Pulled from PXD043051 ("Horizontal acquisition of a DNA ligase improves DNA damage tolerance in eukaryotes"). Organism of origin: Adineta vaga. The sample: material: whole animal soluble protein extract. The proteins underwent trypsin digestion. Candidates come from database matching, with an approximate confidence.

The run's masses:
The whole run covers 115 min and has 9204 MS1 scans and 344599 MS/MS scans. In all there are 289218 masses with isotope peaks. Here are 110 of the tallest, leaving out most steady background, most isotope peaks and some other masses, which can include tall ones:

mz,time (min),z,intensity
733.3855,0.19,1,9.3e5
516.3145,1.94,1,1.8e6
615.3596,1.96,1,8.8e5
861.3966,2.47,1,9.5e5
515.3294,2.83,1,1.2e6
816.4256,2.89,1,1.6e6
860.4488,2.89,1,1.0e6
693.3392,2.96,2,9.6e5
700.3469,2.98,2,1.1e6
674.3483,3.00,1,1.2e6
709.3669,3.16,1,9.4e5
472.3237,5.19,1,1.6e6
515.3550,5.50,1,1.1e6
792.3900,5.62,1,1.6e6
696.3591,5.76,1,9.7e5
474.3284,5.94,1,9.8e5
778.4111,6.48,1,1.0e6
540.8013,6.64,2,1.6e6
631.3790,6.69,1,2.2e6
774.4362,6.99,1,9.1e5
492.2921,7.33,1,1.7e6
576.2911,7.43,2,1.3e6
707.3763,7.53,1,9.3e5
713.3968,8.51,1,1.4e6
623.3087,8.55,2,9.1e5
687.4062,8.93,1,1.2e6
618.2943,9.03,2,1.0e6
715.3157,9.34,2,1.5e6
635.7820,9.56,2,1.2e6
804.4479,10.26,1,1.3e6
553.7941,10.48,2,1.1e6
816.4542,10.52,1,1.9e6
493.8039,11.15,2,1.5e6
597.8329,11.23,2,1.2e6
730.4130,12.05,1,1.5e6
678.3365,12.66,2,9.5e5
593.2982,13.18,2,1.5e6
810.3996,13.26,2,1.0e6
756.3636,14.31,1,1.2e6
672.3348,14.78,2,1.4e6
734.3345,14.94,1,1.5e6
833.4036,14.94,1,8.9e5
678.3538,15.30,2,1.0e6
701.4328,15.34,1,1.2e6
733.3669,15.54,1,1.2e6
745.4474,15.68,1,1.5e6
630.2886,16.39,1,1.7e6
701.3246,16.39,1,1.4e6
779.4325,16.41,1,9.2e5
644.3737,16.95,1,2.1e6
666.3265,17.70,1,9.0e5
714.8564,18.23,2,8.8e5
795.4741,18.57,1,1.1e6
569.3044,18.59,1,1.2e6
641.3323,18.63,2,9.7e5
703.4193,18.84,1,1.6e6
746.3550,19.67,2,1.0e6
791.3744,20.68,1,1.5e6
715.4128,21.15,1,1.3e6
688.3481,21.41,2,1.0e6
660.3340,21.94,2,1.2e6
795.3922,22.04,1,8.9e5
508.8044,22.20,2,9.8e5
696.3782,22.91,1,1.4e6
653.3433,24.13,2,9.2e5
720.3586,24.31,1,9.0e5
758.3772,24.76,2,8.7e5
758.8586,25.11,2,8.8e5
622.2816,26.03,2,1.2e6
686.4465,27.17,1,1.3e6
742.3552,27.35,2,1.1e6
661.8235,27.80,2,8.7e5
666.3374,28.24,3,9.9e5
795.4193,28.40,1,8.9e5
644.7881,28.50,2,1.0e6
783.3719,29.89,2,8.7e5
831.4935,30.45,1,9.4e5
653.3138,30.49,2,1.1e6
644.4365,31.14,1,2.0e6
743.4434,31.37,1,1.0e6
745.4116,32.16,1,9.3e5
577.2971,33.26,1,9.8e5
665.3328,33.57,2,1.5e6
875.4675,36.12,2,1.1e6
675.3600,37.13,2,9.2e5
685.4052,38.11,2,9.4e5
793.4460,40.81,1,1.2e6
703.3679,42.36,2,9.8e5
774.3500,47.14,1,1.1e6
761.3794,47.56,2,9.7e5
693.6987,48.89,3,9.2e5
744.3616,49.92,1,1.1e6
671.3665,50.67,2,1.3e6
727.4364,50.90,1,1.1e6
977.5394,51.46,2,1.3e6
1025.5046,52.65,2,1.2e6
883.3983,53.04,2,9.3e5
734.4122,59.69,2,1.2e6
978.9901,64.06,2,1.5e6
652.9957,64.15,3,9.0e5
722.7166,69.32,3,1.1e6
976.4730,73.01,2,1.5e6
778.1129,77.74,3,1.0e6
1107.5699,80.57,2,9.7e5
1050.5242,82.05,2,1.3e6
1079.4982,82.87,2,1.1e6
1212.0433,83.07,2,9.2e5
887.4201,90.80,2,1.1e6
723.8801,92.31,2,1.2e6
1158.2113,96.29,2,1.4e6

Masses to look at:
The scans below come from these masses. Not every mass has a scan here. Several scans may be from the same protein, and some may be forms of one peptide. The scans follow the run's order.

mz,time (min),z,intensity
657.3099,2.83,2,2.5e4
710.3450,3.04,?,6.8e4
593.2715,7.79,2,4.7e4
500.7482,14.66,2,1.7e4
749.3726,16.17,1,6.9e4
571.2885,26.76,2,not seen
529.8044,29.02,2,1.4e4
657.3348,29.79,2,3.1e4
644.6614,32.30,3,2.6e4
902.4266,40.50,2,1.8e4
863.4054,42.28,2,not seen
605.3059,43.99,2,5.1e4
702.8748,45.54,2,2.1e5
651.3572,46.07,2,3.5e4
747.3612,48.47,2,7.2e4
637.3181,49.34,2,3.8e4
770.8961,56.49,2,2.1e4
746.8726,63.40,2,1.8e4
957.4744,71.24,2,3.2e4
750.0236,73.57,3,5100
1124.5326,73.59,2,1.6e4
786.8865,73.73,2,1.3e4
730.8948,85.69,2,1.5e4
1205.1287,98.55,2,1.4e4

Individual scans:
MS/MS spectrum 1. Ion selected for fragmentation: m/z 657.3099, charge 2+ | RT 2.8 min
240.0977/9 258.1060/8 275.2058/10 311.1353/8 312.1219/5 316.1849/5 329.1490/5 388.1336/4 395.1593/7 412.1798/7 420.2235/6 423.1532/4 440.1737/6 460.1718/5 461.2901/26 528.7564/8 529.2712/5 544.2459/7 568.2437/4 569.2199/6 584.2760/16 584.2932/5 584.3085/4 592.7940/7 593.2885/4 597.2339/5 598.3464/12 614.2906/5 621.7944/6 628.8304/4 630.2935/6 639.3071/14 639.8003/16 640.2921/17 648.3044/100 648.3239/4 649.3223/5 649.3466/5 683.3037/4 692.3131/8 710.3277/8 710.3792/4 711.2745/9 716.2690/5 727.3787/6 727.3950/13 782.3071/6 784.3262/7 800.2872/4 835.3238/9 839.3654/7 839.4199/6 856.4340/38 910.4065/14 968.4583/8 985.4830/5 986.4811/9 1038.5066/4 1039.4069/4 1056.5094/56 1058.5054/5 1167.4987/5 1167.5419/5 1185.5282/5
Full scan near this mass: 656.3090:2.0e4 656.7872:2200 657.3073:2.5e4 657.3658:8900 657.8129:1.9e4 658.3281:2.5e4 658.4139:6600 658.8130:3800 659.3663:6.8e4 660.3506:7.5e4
Candidate: unidentified

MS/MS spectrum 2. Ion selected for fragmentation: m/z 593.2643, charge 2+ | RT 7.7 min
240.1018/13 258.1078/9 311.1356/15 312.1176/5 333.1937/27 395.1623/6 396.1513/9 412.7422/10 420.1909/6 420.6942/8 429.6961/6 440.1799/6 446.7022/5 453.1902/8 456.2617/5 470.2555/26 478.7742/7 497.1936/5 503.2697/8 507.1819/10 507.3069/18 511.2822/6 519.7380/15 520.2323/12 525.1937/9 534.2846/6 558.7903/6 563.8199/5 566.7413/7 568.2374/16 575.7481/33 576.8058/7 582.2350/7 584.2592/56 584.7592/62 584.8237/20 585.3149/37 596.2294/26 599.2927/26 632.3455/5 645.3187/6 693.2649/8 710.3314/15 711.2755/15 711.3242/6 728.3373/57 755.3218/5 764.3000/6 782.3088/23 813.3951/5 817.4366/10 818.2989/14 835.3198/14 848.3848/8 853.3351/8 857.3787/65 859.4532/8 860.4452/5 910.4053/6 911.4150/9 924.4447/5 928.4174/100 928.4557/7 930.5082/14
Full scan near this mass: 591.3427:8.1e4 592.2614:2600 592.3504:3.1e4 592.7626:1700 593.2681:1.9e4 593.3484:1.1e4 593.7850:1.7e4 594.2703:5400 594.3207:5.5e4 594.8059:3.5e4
Candidate: none found

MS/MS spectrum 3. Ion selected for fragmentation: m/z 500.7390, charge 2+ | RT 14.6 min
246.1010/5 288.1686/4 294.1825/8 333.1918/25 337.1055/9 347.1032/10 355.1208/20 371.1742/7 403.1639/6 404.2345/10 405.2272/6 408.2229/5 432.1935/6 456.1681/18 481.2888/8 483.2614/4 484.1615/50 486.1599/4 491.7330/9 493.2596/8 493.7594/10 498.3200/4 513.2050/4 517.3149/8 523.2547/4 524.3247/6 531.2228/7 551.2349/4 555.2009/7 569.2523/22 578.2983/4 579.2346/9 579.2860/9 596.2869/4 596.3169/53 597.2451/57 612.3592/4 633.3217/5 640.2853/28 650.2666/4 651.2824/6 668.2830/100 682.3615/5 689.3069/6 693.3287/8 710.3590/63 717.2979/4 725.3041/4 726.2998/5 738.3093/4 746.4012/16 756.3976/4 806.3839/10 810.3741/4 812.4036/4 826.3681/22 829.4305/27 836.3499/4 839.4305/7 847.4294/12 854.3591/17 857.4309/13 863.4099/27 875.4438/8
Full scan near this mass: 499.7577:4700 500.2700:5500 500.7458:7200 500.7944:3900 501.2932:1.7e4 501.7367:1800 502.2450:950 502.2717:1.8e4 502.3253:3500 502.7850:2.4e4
Candidate: HGC[Carbamidomethyl]EIAWK
Reliability: 99%
Interpreted peaks: [(333.1918, "y2"), (404.2345, "y3"), (517.3149, "y4"), (806.3839, "y6"), (863.4099, "y7"), (355.1208, "b3"), (484.1615, "b4"), (597.2451, "b5"), (668.2830, "b6"), (854.3591, "b7"), (337.1055, "b3-H2O"), (579.2346, "b5-H2O"), (650.2666, "b6-H2O"), (836.3499, "b7-H2O"), (456.1681, "a4"), (569.2523, "a5"), (640.2853, "a6"), (826.3681, "a7"), (491.7330, "prec-H2O 2+"), (347.1032, "internal-GC[Carbamidomethyl]E"), (403.1639, "internal-C[Carbamidomethyl]EI")]

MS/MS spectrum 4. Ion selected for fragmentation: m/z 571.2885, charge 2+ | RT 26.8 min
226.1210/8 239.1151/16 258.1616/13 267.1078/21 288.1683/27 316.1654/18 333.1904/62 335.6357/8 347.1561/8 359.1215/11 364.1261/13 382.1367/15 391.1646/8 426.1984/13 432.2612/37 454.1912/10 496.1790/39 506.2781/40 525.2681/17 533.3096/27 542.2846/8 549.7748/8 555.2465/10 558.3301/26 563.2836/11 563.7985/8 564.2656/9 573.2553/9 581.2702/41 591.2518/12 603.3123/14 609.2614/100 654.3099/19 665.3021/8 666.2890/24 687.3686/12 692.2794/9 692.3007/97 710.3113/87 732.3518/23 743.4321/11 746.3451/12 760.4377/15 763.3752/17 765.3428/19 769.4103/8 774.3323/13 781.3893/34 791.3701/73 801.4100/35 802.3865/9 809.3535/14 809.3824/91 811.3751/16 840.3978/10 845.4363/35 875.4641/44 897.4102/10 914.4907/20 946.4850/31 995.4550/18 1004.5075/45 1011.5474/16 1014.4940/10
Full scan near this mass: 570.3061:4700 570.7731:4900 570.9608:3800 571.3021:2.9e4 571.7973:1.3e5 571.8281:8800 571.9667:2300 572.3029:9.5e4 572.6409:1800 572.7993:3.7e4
Candidate: HEDNLTVWK
Reliability: 99%
Interpreted peaks: [(333.1904, "y2"), (432.2612, "y3"), (533.3096, "y4"), (760.4377, "y6"), (875.4641, "y7"), (1004.5075, "y8"), (267.1078, "b2"), (382.1367, "b3"), (496.1790, "b4"), (609.2614, "b5"), (710.3113, "b6"), (809.3824, "b7"), (995.4550, "b8"), (316.1654, "y2-NH3"), (364.1261, "b3-H2O"), (591.2518, "b5-H2O"), (692.3007, "b6-H2O"), (791.3701, "b7-H2O"), (239.1151, "a2"), (581.2702, "a5"), (781.3893, "a7"), (359.1215, "internal-EDN")]

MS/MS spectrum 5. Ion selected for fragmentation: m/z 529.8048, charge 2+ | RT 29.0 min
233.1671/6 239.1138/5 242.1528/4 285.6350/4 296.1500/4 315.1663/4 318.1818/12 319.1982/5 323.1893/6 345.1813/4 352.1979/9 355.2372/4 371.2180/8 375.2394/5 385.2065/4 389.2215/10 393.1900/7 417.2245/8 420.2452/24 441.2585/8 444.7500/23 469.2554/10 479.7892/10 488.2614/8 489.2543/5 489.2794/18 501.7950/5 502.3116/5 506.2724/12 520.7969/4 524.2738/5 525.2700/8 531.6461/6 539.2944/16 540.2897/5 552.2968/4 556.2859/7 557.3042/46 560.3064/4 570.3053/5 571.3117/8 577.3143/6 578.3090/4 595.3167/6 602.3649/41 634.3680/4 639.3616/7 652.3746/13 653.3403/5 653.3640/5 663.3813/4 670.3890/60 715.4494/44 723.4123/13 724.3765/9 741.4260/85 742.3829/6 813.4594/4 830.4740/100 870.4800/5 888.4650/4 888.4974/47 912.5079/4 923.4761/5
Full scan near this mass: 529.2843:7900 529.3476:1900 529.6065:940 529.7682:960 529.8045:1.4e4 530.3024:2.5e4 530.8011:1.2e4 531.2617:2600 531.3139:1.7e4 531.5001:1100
Candidate: GLFALHTTAK
Reliability: 99%
Interpreted peaks: [(319.1982, "y3"), (420.2452, "y4"), (557.3042, "y5"), (670.3890, "y6"), (741.4260, "y7"), (371.2180, "y7 2+"), (888.4974, "y8"), (444.7500, "y8 2+"), (318.1818, "b3"), (389.2215, "b4"), (639.3616, "b6"), (912.5079, "b9"), (539.2944, "y5-H2O"), (652.3746, "y6-H2O"), (653.3640, "y6-NH3"), (723.4123, "y7-H2O"), (870.4800, "y8-H2O"), (520.7969, "prec-H2O 2+"), (239.1138, "internal-HT"), (352.1979, "internal-LHT"), (469.2554, "internal-FALH")]
Probably mixed in: TKDILNSLR/2 at m/z 530.31, with y4 489.2794, y5 602.3649, y6 715.4494, y7 830.4740

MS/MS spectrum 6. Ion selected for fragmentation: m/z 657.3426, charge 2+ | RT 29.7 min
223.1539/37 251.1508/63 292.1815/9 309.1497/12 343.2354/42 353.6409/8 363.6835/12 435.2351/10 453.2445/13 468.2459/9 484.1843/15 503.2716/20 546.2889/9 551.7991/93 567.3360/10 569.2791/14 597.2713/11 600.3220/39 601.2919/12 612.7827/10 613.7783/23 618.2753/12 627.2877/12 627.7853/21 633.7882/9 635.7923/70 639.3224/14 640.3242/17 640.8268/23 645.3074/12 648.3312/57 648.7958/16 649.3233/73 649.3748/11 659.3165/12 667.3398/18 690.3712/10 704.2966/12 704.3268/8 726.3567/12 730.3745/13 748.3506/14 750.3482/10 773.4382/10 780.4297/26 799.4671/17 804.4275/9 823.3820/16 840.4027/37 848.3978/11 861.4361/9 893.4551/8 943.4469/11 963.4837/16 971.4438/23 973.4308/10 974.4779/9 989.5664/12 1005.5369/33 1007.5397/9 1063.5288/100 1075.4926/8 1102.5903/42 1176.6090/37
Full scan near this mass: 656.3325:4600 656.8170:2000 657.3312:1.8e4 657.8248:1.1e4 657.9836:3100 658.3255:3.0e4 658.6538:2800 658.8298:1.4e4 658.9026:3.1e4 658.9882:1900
Candidate: HLTTLC[Carbamidomethyl]NMPVK
Reliability: 99%
Interpreted peaks: [(343.2354, "y3"), (748.3506, "y6"), (861.4361, "y7"), (1063.5288, "y9"), (1176.6090, "y10"), (251.1508, "b2"), (453.2445, "b4"), (726.3567, "b6"), (363.6835, "b6 2+"), (840.4027, "b7"), (971.4438, "b8"), (435.2351, "b4-H2O"), (823.3820, "b7-NH3"), (223.1539, "a2"), (943.4469, "a8"), (648.3312, "prec-H2O 2+")]

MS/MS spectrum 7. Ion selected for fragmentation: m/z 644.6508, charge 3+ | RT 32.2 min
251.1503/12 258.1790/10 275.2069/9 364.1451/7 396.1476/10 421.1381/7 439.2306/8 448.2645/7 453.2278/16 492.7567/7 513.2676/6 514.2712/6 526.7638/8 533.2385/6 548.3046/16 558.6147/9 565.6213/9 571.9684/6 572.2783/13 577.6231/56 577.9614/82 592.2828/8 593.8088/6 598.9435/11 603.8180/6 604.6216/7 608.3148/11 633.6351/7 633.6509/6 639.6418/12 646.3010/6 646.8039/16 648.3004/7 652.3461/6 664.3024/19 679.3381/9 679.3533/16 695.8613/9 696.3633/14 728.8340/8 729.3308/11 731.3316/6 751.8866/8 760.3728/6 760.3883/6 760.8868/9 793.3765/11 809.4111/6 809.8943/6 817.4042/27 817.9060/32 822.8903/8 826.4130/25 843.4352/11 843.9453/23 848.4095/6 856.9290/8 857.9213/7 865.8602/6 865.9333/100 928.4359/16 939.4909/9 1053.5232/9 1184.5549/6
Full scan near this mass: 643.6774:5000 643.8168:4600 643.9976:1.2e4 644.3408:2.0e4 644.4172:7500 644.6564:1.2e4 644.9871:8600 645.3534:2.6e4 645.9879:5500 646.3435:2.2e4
Candidate: SNPNESVHQLFMDGTKK
Reliability: 99%
Interpreted peaks: [(275.2069, "y2"), (548.3046, "y5"), (679.3381, "y6"), (826.4130, "y7"), (939.4909, "y8"), (652.3461, "y11 2+"), (695.8613, "y12 2+"), (760.3883, "y13 2+"), (817.4042, "y14 2+"), (865.9333, "y15 2+"), (577.6231, "y15 3+"), (258.1790, "y2-NH3"), (593.8088, "y10-H2O 2+"), (856.9290, "y15-H2O 2+"), (396.1476, "b4-NH3"), (664.3024, "internal-PNESVH"), (577.9614, "y15 3+ isotope"), (696.3633, "y12 2+ isotope"), (760.8868, "y13 2+ isotope"), (817.9060, "y14 2+ isotope")]

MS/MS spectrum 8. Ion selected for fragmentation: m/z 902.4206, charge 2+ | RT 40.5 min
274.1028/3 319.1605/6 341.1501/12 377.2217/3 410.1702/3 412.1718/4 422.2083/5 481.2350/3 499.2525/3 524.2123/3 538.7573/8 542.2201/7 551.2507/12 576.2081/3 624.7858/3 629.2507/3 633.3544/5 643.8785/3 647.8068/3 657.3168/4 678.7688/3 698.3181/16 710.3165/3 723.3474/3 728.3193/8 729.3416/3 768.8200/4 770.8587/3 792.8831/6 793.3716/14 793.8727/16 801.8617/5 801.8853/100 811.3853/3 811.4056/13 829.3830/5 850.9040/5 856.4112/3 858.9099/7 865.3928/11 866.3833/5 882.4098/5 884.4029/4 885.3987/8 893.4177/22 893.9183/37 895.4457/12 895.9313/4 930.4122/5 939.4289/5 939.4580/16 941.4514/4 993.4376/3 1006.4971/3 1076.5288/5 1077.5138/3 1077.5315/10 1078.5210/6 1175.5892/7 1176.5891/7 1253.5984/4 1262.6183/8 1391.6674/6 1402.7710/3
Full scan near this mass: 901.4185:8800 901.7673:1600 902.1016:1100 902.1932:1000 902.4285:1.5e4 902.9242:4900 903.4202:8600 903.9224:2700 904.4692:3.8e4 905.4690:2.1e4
Compared with scan 7, the neutral mass is about 128.10 Da lighter. Moved by the same mass, divided by the ion's charge: scan 7's y7 to 698.3181 (y6 here), y8 to 811.4056 (y7 here), y15 2+ to 801.8853 (y14 2+ here).
Candidate: SNPNESVHQLFMDGTK
Reliability: 99%
Interpreted peaks: [(551.2507, "y5"), (698.3181, "y6"), (811.4056, "y7"), (939.4580, "y8"), (1076.5288, "y9"), (538.7573, "y9 2+"), (1175.5892, "y10"), (1262.6183, "y11"), (1391.6674, "y12"), (801.8853, "y14 2+"), (858.9099, "y15 2+"), (542.2201, "b5"), (629.2507, "b6"), (728.3193, "b7"), (865.3928, "b8"), (993.4376, "b9"), (1253.5984, "b11"), (829.3830, "b15 2+"), (792.8831, "y14-H2O 2+"), (793.3716, "y14-NH3 2+"), (524.2123, "b5-H2O"), (710.3165, "b7-H2O"), (893.4177, "prec-H2O 2+"), (893.9183, "prec-NH3 2+"), (274.1028, "internal-DGT"), (793.8727, "y14-NH3 2+ isotope"), (1176.5891, "y10 isotope")]

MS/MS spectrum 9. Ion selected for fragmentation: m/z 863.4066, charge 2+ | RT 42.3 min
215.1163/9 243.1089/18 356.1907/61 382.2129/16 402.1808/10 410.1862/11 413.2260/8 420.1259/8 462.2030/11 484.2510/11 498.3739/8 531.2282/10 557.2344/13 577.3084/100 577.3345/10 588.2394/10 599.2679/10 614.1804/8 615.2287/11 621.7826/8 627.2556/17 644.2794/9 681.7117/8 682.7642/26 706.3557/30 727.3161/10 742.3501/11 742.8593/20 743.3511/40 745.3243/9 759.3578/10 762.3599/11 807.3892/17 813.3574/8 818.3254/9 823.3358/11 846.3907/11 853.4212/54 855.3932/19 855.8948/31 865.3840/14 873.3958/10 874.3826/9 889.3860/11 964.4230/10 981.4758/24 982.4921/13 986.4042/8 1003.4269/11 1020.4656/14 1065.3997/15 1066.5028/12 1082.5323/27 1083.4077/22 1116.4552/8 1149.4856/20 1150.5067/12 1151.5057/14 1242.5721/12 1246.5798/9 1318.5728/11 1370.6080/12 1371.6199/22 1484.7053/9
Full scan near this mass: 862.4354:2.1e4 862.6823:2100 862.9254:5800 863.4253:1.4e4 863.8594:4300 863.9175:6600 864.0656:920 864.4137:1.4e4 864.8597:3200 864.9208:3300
Candidate: NQIGAC[Carbamidomethyl]TQFEPAYAR
Reliability: 99%
Interpreted peaks: [(577.3084, "y5"), (706.3557, "y6"), (853.4212, "y7"), (981.4758, "y8"), (1082.5323, "y9"), (1242.5721, "y10"), (621.7826, "y10 2+"), (1370.6080, "y12"), (742.3501, "y13 2+"), (243.1089, "b2"), (356.1907, "b3"), (484.2510, "b5"), (644.2794, "b6"), (745.3243, "b7"), (873.3958, "b8"), (1020.4656, "b9"), (1149.4856, "b10"), (627.2556, "b6-NH3"), (727.3161, "b7-H2O"), (855.3932, "b8-H2O"), (1003.4269, "b9-NH3"), (215.1163, "a2"), (402.1808, "internal-IGAC[Carbamidomethyl]")]

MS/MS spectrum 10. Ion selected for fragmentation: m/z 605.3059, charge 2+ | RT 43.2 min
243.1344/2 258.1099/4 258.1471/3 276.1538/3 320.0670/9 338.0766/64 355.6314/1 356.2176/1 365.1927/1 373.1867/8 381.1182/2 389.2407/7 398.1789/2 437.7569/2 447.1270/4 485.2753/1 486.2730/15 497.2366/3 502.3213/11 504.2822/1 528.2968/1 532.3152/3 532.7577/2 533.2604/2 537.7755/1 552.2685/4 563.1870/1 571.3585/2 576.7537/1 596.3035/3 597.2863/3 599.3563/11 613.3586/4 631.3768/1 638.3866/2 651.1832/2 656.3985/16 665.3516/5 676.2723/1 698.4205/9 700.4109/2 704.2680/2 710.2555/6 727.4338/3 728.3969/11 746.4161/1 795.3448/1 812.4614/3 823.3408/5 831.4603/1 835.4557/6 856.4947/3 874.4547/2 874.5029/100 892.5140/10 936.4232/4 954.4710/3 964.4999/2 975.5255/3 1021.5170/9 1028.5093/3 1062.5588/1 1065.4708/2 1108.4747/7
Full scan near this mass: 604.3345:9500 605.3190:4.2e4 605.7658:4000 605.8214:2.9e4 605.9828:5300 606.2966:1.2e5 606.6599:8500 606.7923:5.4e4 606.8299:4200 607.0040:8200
Candidate: STGEGIIEFEK
Reliability: 90%
Interpreted peaks: [(276.1538, "y2"), (552.2685, "y4"), (665.3516, "y5"), (835.4557, "y7"), (964.4999, "y8"), (1021.5170, "y9"), (258.1471, "y2-H2O"), (596.3035, "prec-H2O 2+")]

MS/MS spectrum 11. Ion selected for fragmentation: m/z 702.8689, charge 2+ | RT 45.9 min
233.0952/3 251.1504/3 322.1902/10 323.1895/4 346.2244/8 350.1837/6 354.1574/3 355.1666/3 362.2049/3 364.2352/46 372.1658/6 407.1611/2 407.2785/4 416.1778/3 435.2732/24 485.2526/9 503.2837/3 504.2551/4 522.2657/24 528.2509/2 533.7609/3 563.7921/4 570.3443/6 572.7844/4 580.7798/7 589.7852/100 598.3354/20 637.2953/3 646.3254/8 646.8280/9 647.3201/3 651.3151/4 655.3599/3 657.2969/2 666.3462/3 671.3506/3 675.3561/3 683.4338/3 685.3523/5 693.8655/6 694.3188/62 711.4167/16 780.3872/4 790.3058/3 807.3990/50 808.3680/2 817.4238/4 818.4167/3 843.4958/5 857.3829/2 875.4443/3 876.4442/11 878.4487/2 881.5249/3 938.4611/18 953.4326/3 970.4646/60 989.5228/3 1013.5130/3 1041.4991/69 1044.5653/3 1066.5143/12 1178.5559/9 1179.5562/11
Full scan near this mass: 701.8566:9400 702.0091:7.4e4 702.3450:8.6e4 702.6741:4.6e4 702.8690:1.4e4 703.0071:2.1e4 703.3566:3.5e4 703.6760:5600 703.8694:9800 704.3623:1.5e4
Candidate: LLHAYIGDEAFR
Reliability: 99%
Interpreted peaks: [(322.1902, "y2"), (522.2657, "y4"), (637.2953, "y5"), (694.3188, "y6"), (807.3990, "y7"), (970.4646, "y8"), (1041.4991, "y9"), (1178.5559, "y10"), (589.7852, "y10 2+"), (646.3254, "y11 2+"), (364.2352, "b3"), (435.2732, "b4"), (598.3354, "b5"), (711.4167, "b6"), (504.2551, "y4-H2O"), (953.4326, "y8-NH3"), (580.7798, "y10-H2O 2+"), (346.2244, "b3-H2O"), (407.2785, "a4"), (570.3443, "a5"), (693.8655, "prec-H2O 2+"), (251.1504, "internal-LH"), (372.1658, "internal-HAY"), (485.2526, "internal-LHAY"), (646.8280, "y11 2+ isotope"), (1179.5562, "y10 isotope")]

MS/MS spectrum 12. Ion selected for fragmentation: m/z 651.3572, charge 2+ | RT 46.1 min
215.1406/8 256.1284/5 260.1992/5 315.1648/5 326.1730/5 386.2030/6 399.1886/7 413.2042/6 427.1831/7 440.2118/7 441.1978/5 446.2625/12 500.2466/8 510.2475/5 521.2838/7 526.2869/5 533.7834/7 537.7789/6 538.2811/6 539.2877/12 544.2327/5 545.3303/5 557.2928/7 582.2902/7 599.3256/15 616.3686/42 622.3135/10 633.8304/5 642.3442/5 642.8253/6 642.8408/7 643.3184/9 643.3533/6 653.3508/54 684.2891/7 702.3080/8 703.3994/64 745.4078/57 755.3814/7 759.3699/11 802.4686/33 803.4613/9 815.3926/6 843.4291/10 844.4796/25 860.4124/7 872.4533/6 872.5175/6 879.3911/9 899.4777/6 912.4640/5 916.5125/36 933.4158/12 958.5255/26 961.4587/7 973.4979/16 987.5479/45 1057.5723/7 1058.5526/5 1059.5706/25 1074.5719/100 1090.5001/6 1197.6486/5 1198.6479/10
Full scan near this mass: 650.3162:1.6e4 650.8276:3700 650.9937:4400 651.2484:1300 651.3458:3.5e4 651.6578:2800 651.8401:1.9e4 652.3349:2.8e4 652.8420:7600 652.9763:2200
Candidate: NLSANVSNELLK
Reliability: 99%
Interpreted peaks: [(260.1992, "y2"), (616.3686, "y5"), (703.3994, "y6"), (802.4686, "y7"), (916.5125, "y8"), (987.5479, "y9"), (1074.5719, "y10"), (315.1648, "b3"), (386.2030, "b4"), (500.2466, "b5"), (899.4777, "y8-NH3"), (582.2902, "b6-NH3"), (642.3442, "prec-H2O 2+"), (642.8408, "prec-NH3 2+")]

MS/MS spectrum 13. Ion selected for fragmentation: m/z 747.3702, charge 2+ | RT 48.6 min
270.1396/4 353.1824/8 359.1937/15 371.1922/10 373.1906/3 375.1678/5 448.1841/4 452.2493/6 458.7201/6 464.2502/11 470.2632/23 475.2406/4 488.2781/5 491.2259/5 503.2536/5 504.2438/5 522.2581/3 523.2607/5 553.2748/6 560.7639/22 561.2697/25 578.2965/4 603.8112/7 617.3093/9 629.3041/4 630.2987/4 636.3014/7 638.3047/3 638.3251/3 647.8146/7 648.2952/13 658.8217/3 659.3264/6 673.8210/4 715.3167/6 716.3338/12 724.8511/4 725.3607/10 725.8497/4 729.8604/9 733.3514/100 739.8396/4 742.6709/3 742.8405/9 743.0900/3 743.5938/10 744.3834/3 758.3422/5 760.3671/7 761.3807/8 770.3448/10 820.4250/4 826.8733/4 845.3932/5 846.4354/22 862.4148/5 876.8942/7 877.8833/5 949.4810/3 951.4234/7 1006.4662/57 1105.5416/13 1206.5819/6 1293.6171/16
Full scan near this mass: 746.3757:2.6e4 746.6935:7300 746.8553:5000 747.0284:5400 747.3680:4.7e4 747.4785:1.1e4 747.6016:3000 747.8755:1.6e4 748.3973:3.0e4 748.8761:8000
Candidate: SISTVC[Carbamidomethyl]IPNYPDK
Reliability: 99%
Interpreted peaks: [(359.1937, "y3"), (522.2581, "y4"), (636.3014, "y5"), (733.3514, "y6"), (846.4354, "y7"), (1006.4662, "y8"), (1105.5416, "y9"), (553.2748, "y9 2+"), (1206.5819, "y10"), (1293.6171, "y11"), (488.2781, "b5"), (648.2952, "b6"), (761.3807, "b7"), (504.2438, "y4-H2O"), (716.3338, "y6-NH3"), (638.3047, "y11-H2O 2+"), (371.1922, "b4-H2O"), (470.2632, "b5-H2O"), (630.2987, "b6-H2O"), (373.1906, "internal-VC[Carbamidomethyl]I"), (375.1678, "internal-PNY"), (448.1841, "internal-STVC[Carbamidomethyl]")]

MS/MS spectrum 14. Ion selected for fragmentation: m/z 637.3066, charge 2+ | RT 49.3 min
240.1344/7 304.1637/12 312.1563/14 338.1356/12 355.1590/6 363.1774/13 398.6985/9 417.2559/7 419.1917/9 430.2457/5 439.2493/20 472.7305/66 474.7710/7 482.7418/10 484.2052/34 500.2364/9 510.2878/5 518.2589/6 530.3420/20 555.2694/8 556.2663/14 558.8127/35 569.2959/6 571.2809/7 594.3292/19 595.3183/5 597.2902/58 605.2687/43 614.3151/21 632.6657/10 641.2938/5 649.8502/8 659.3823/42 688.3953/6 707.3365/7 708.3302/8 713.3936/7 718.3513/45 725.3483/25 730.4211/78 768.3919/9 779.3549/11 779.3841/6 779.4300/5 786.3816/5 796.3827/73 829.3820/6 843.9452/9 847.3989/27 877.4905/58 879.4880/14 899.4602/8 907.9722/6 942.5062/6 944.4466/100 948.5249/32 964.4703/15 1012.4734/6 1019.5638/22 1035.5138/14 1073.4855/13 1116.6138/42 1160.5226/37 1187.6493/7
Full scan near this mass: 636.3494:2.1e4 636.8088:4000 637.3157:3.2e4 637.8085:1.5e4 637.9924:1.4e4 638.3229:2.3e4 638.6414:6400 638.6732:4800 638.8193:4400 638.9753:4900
Candidate: ISEPEIWDER
Reliability: 99%
Interpreted peaks: [(304.1637, "y2"), (419.1917, "y3"), (605.2687, "y4"), (718.3513, "y5"), (847.3989, "y6"), (944.4466, "y7"), (472.7305, "y7 2+"), (1073.4855, "y8"), (1160.5226, "y9"), (556.2663, "b5"), (829.3820, "y6-H2O"), (312.1563, "b3-H2O"), (641.2938, "internal-PEIWD")]

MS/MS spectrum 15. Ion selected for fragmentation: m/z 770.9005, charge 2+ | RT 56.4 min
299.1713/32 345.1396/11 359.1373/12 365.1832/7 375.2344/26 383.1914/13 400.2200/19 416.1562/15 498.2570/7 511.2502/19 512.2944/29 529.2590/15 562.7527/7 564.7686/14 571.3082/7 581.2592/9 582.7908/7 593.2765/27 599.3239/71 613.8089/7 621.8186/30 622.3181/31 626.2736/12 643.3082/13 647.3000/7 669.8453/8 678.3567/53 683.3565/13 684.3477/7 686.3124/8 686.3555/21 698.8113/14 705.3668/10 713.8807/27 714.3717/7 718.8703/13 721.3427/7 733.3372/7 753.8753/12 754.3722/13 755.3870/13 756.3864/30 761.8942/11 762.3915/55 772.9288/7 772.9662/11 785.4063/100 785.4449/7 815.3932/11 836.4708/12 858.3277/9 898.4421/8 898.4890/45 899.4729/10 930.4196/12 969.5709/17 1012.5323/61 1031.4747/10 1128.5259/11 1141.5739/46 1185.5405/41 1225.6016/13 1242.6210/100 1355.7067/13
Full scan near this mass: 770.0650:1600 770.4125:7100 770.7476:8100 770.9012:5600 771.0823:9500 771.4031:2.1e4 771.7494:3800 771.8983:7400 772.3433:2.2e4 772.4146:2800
Candidate: NAITENLWSHLSR
Reliability: 99%
Interpreted peaks: [(375.2344, "y3"), (512.2944, "y4"), (599.3239, "y5"), (785.4063, "y6"), (898.4890, "y7"), (1012.5323, "y8"), (1141.5739, "y9"), (1242.6210, "y10"), (621.8186, "y10 2+"), (1355.7067, "y11"), (678.3567, "y11 2+"), (713.8807, "y12 2+"), (299.1713, "b3"), (400.2200, "b4"), (529.2590, "b5"), (643.3082, "b6"), (756.3864, "b7"), (498.2570, "y8-NH3 2+"), (1225.6016, "y10-NH3"), (669.8453, "y11-NH3 2+"), (705.3668, "y12-NH3 2+"), (383.1914, "b4-NH3"), (511.2502, "b5-H2O"), (626.2736, "b6-NH3"), (761.8942, "prec-H2O 2+"), (762.3915, "prec-NH3 2+"), (345.1396, "internal-TEN"), (622.3181, "y10 2+ isotope")]

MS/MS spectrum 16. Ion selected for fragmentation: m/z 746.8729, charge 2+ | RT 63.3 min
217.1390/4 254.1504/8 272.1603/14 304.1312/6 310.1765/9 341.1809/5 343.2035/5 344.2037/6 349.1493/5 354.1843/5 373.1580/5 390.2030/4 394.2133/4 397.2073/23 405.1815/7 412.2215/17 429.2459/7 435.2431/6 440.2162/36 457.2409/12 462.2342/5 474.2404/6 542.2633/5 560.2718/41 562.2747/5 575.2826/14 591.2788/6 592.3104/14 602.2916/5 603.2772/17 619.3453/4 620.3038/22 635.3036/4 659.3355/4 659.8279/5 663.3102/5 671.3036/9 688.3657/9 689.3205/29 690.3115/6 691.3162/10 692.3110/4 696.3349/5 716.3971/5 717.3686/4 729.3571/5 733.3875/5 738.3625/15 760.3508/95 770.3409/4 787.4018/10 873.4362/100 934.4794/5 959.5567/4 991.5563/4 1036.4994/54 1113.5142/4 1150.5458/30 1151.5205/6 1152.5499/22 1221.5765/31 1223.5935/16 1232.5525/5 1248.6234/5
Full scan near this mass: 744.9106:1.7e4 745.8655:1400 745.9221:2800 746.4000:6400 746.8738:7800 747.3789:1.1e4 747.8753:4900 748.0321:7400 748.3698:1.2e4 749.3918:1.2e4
Candidate: TGLANYLAEYSYK
Reliability: 99%
Interpreted peaks: [(310.1765, "y2"), (397.2073, "y3"), (560.2718, "y4"), (689.3205, "y5"), (760.3508, "y6"), (873.4362, "y7"), (1036.4994, "y8"), (1150.5458, "y9"), (1221.5765, "y10"), (272.1603, "b3"), (457.2409, "b5"), (620.3038, "b6"), (733.3875, "b7"), (542.2633, "y4-H2O"), (671.3036, "y5-H2O"), (254.1504, "b3-H2O"), (440.2162, "b5-NH3"), (602.2916, "b6-H2O"), (603.2772, "b6-NH3"), (787.4018, "b8-NH3"), (429.2459, "a5"), (592.3104, "a6"), (738.3625, "prec-NH3 2+"), (349.1493, "internal-ANY"), (462.2342, "internal-LANY")]

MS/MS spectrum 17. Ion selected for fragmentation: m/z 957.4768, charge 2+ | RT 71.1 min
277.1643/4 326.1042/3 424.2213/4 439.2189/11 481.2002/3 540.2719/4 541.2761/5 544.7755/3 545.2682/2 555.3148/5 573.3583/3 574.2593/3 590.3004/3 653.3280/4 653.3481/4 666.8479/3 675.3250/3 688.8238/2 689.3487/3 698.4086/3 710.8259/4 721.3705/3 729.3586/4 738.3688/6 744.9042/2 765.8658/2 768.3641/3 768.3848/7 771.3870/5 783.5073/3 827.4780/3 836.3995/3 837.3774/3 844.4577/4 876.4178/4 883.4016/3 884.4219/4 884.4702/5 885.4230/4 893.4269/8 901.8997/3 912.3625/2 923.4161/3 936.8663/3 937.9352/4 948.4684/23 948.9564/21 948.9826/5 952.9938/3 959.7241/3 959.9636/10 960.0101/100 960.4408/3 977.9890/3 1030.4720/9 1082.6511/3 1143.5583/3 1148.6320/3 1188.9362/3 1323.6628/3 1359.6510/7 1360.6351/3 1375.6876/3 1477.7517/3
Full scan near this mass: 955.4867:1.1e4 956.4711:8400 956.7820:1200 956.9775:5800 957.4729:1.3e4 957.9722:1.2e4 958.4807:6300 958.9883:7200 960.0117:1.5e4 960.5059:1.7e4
Candidate: KPSEISEIFDDITYEK
Reliability: 99%
Interpreted peaks: [(439.2189, "y3"), (540.2719, "y4"), (653.3481, "y5"), (768.3848, "y6"), (883.4016, "y7"), (1030.4720, "y8"), (1143.5583, "y9"), (1359.6510, "y11"), (893.4269, "y15 2+"), (555.3148, "b5"), (771.3870, "b7"), (884.4702, "b8"), (738.3688, "b13 2+"), (884.4219, "b15 2+"), (836.3995, "y14-NH3 2+"), (424.2213, "b4-H2O"), (729.3586, "b13-H2O 2+"), (948.4684, "prec-H2O 2+"), (948.9564, "prec-NH3 2+")]

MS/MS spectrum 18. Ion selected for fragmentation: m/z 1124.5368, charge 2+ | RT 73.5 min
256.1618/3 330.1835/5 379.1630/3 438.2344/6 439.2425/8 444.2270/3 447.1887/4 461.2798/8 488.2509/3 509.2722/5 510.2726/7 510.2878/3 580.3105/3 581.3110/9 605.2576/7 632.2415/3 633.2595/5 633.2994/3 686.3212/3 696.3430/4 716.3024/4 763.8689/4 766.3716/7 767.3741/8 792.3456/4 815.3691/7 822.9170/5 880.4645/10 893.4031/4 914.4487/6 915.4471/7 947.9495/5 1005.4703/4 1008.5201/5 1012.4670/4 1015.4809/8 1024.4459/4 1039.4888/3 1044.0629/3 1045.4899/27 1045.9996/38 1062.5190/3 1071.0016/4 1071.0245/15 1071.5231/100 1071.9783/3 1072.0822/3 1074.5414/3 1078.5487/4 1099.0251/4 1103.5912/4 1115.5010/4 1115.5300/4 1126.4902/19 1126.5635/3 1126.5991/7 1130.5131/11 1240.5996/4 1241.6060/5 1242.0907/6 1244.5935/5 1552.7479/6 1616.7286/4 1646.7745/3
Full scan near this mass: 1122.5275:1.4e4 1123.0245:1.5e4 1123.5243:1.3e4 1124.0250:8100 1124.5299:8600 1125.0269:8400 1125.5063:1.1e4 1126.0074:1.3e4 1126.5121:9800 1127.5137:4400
Candidate: SAPYGEWTLLDTVETDTHGR
Reliability: 90%
Interpreted peaks: [(686.3212, "y6"), (815.3691, "y7"), (914.4487, "y8"), (1015.4809, "y9"), (1130.5131, "y10"), (915.4471, "y16 2+"), (1045.4899, "y18 2+"), (605.2576, "b6"), (1005.4703, "b9"), (1115.5300, "prec-H2O 2+"), (1045.9996, "y18 2+ isotope")]

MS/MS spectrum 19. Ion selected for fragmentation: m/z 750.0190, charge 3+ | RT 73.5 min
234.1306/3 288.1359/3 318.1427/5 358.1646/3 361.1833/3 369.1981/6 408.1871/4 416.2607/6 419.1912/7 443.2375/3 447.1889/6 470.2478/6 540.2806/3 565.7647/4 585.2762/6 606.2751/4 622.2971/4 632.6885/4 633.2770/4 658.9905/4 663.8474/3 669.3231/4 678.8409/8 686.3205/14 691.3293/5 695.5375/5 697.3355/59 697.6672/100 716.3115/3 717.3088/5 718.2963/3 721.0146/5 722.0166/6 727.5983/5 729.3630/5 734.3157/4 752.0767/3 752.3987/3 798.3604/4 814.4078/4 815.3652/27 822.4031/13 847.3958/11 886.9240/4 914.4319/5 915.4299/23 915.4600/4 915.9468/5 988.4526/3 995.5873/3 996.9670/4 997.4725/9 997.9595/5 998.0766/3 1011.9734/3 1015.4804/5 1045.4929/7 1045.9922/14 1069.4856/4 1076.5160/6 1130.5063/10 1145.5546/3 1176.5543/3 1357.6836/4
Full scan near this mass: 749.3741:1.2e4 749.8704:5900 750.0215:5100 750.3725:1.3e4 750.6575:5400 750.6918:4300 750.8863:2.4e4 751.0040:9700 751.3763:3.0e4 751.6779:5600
The same neutral mass as scan 18, in a different charge state and at about the same time. Shared peaks include scan 18's y6, y7, y8, y9, y10, y16 2+ and y18 2+.
Candidate: SAPYGEWTLLDTVETDTHGR
Reliability: 99%
Interpreted peaks: [(369.1981, "y3"), (470.2478, "y4"), (585.2762, "y5"), (686.3205, "y6"), (815.3652, "y7"), (408.1871, "y7 2+"), (914.4319, "y8"), (1015.4804, "y9"), (1130.5063, "y10"), (622.2971, "y11 2+"), (678.8409, "y12 2+"), (729.3630, "y13 2+"), (822.4031, "y14 2+"), (886.9240, "y15 2+"), (915.4299, "y16 2+"), (996.9670, "y17 2+"), (1045.4929, "y18 2+"), (697.3355, "y18 3+"), (721.0146, "y19 3+"), (419.1912, "b4"), (997.4725, "y9-H2O"), (988.4526, "y17-NH3 2+"), (318.1427, "internal-PYG"), (447.1889, "internal-PYGE"), (734.3157, "internal-PYGEWT"), (697.6672, "y18 3+ isotope"), (1045.9922, "y18 2+ isotope")]

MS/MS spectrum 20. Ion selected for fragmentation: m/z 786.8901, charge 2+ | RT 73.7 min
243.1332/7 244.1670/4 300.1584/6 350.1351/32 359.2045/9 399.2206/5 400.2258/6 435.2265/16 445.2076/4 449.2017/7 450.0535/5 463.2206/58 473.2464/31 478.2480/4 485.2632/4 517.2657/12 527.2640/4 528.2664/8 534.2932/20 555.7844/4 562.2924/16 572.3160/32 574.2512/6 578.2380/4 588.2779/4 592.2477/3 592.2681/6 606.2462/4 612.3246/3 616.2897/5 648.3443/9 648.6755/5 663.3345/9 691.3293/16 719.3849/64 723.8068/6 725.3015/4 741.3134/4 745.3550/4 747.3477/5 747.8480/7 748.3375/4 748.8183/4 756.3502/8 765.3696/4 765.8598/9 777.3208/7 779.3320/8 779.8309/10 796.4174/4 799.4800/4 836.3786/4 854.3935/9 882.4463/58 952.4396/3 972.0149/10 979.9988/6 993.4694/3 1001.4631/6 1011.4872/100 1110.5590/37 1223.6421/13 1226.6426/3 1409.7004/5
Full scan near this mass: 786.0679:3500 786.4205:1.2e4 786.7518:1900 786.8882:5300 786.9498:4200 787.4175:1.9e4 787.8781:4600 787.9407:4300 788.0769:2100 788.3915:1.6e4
Candidate: YGELVEYFVNPSR
Reliability: 99%
Interpreted peaks: [(359.2045, "y3"), (473.2464, "y4"), (572.3160, "y5"), (719.3849, "y6"), (882.4463, "y7"), (1011.4872, "y8"), (1110.5590, "y9"), (555.7844, "y9 2+"), (1223.6421, "y10"), (612.3246, "y10 2+"), (1409.7004, "y12"), (350.1351, "b3"), (463.2206, "b4"), (562.2924, "b5"), (691.3293, "b6"), (854.3935, "b7"), (1001.4631, "b8"), (445.2076, "b4-H2O"), (836.3786, "b7-H2O"), (435.2265, "a4"), (534.2932, "a5"), (663.3345, "a6"), (243.1332, "internal-EL"), (300.1584, "internal-GEL")]

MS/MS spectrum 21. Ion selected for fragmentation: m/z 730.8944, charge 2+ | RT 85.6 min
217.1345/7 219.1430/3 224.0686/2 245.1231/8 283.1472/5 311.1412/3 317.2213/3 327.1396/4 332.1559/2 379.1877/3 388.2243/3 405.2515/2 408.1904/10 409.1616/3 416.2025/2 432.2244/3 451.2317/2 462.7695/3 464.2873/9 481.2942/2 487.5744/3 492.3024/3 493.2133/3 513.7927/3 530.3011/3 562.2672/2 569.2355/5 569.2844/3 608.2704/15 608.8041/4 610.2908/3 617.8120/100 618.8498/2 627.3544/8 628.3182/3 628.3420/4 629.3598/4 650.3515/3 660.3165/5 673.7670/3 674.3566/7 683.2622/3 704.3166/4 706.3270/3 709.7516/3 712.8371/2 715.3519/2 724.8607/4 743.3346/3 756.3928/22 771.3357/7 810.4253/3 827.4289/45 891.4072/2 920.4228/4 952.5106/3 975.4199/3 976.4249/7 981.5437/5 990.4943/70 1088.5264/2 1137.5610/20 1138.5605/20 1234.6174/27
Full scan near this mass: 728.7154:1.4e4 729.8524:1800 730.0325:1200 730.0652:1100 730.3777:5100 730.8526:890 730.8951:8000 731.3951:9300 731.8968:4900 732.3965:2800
Candidate: ILPFYAEYFGIK
Reliability: 99%
Interpreted peaks: [(317.2213, "y3"), (464.2873, "y4"), (627.3544, "y5"), (756.3928, "y6"), (827.4289, "y7"), (990.4943, "y8"), (1137.5610, "y9"), (569.2844, "y9 2+"), (1234.6174, "y10"), (617.8120, "y10 2+"), (674.3566, "y11 2+"), (608.8041, "y10-H2O 2+"), (311.1412, "internal-FY"), (408.1904, "internal-PFY"), (608.2704, "internal-PFYAE"), (771.3357, "internal-PFYAEY"), (1138.5605, "y9 isotope")]

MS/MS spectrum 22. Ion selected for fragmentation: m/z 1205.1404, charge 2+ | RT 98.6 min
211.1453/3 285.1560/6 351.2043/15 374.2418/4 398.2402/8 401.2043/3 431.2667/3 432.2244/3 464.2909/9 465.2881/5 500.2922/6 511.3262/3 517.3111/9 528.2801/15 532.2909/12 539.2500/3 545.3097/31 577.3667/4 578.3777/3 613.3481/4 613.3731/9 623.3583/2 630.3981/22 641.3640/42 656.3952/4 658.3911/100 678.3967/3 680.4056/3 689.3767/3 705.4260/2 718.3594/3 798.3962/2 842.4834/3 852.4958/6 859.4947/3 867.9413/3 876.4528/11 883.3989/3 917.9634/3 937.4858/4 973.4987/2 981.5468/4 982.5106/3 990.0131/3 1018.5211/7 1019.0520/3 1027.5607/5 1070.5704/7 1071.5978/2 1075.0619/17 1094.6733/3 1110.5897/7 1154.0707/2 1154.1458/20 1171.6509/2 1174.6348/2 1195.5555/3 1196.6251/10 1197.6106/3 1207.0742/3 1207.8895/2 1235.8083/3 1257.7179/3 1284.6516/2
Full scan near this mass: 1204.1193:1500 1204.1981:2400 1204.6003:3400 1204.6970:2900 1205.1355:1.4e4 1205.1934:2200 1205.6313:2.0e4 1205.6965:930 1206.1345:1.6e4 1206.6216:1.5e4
Candidate: unknown

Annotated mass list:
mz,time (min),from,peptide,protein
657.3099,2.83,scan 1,not assigned,-
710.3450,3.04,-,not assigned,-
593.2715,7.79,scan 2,not assigned,-
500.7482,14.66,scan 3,HGC[Carbamidomethyl]EIAWK,Aminopeptidase (A0A815R143)
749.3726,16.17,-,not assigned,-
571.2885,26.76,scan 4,HEDNLTVWK,Aminopeptidase (A0A815R143)
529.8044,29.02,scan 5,GLFALHTTAK,Aminopeptidase (A0A815R143)
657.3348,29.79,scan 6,HLTTLC[Carbamidomethyl]NMPVK,Aminopeptidase (A0A815R143)
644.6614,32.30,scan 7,SNPNESVHQLFMDGTKK,a variant or close relative of Aminopeptidase (A0A815R143)
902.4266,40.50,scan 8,SNPNESVHQLFMDGTK,a variant or close relative of Aminopeptidase (A0A815R143)
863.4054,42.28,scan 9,NQIGAC[Carbamidomethyl]TQFEPAYAR,Aminopeptidase (A0A815R143)
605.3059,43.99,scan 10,STGEGIIEFEK,RRM domain-containing protein (A0A814XZV2)
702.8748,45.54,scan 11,LLHAYIGDEAFR,Aminopeptidase (A0A815R143)
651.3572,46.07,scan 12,NLSANVSNELLK,RRM domain-containing protein (A0A814XZV2)
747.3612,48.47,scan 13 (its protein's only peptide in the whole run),SISTVC[Carbamidomethyl]IPNYPDK,Phosducin domain-containing protein (A0A818XQY0) (rests on one peptide)
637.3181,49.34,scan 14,ISEPEIWDER,a variant or close relative of Cytochrome b-c1 complex subunit 7 (A0A813WHJ1)
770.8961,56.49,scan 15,NAITENLWSHLSR,Aminopeptidase (A0A815R143)
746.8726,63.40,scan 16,TGLANYLAEYSYK,Aminopeptidase (A0A815R143)
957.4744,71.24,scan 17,KPSEISEIFDDITYEK,Aminopeptidase (A0A815R143)
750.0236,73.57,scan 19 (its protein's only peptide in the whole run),SAPYGEWTLLDTVETDTHGR,DDHD domain-containing protein (A0A814NS06) (rests on one peptide)
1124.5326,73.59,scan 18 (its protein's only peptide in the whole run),SAPYGEWTLLDTVETDTHGR,DDHD domain-containing protein (A0A814NS06) (rests on one peptide)
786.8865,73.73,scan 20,YGELVEYFVNPSR,RRM domain-containing protein (A0A814XZV2)
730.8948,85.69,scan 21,ILPFYAEYFGIK,Aminopeptidase (A0A815R143)
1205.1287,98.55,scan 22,not assigned,-

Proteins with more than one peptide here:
- Scans 3, 4, 5, 6, 7, 8, 9, 11, 15, 16, 17 and 21: 12 peptides of Aminopeptidase (XAT740_LOCUS37899, A0A815R143, Adineta ricciae) or of its close relatives.
- Scans 10, 12 and 20: 3 peptides of RRM domain-containing protein (KXQ929_LOCUS27838, A0A814XZV2, Adineta steineri). These scans cover residues 195-207, 252-263 and 286-296 of its 540 residues.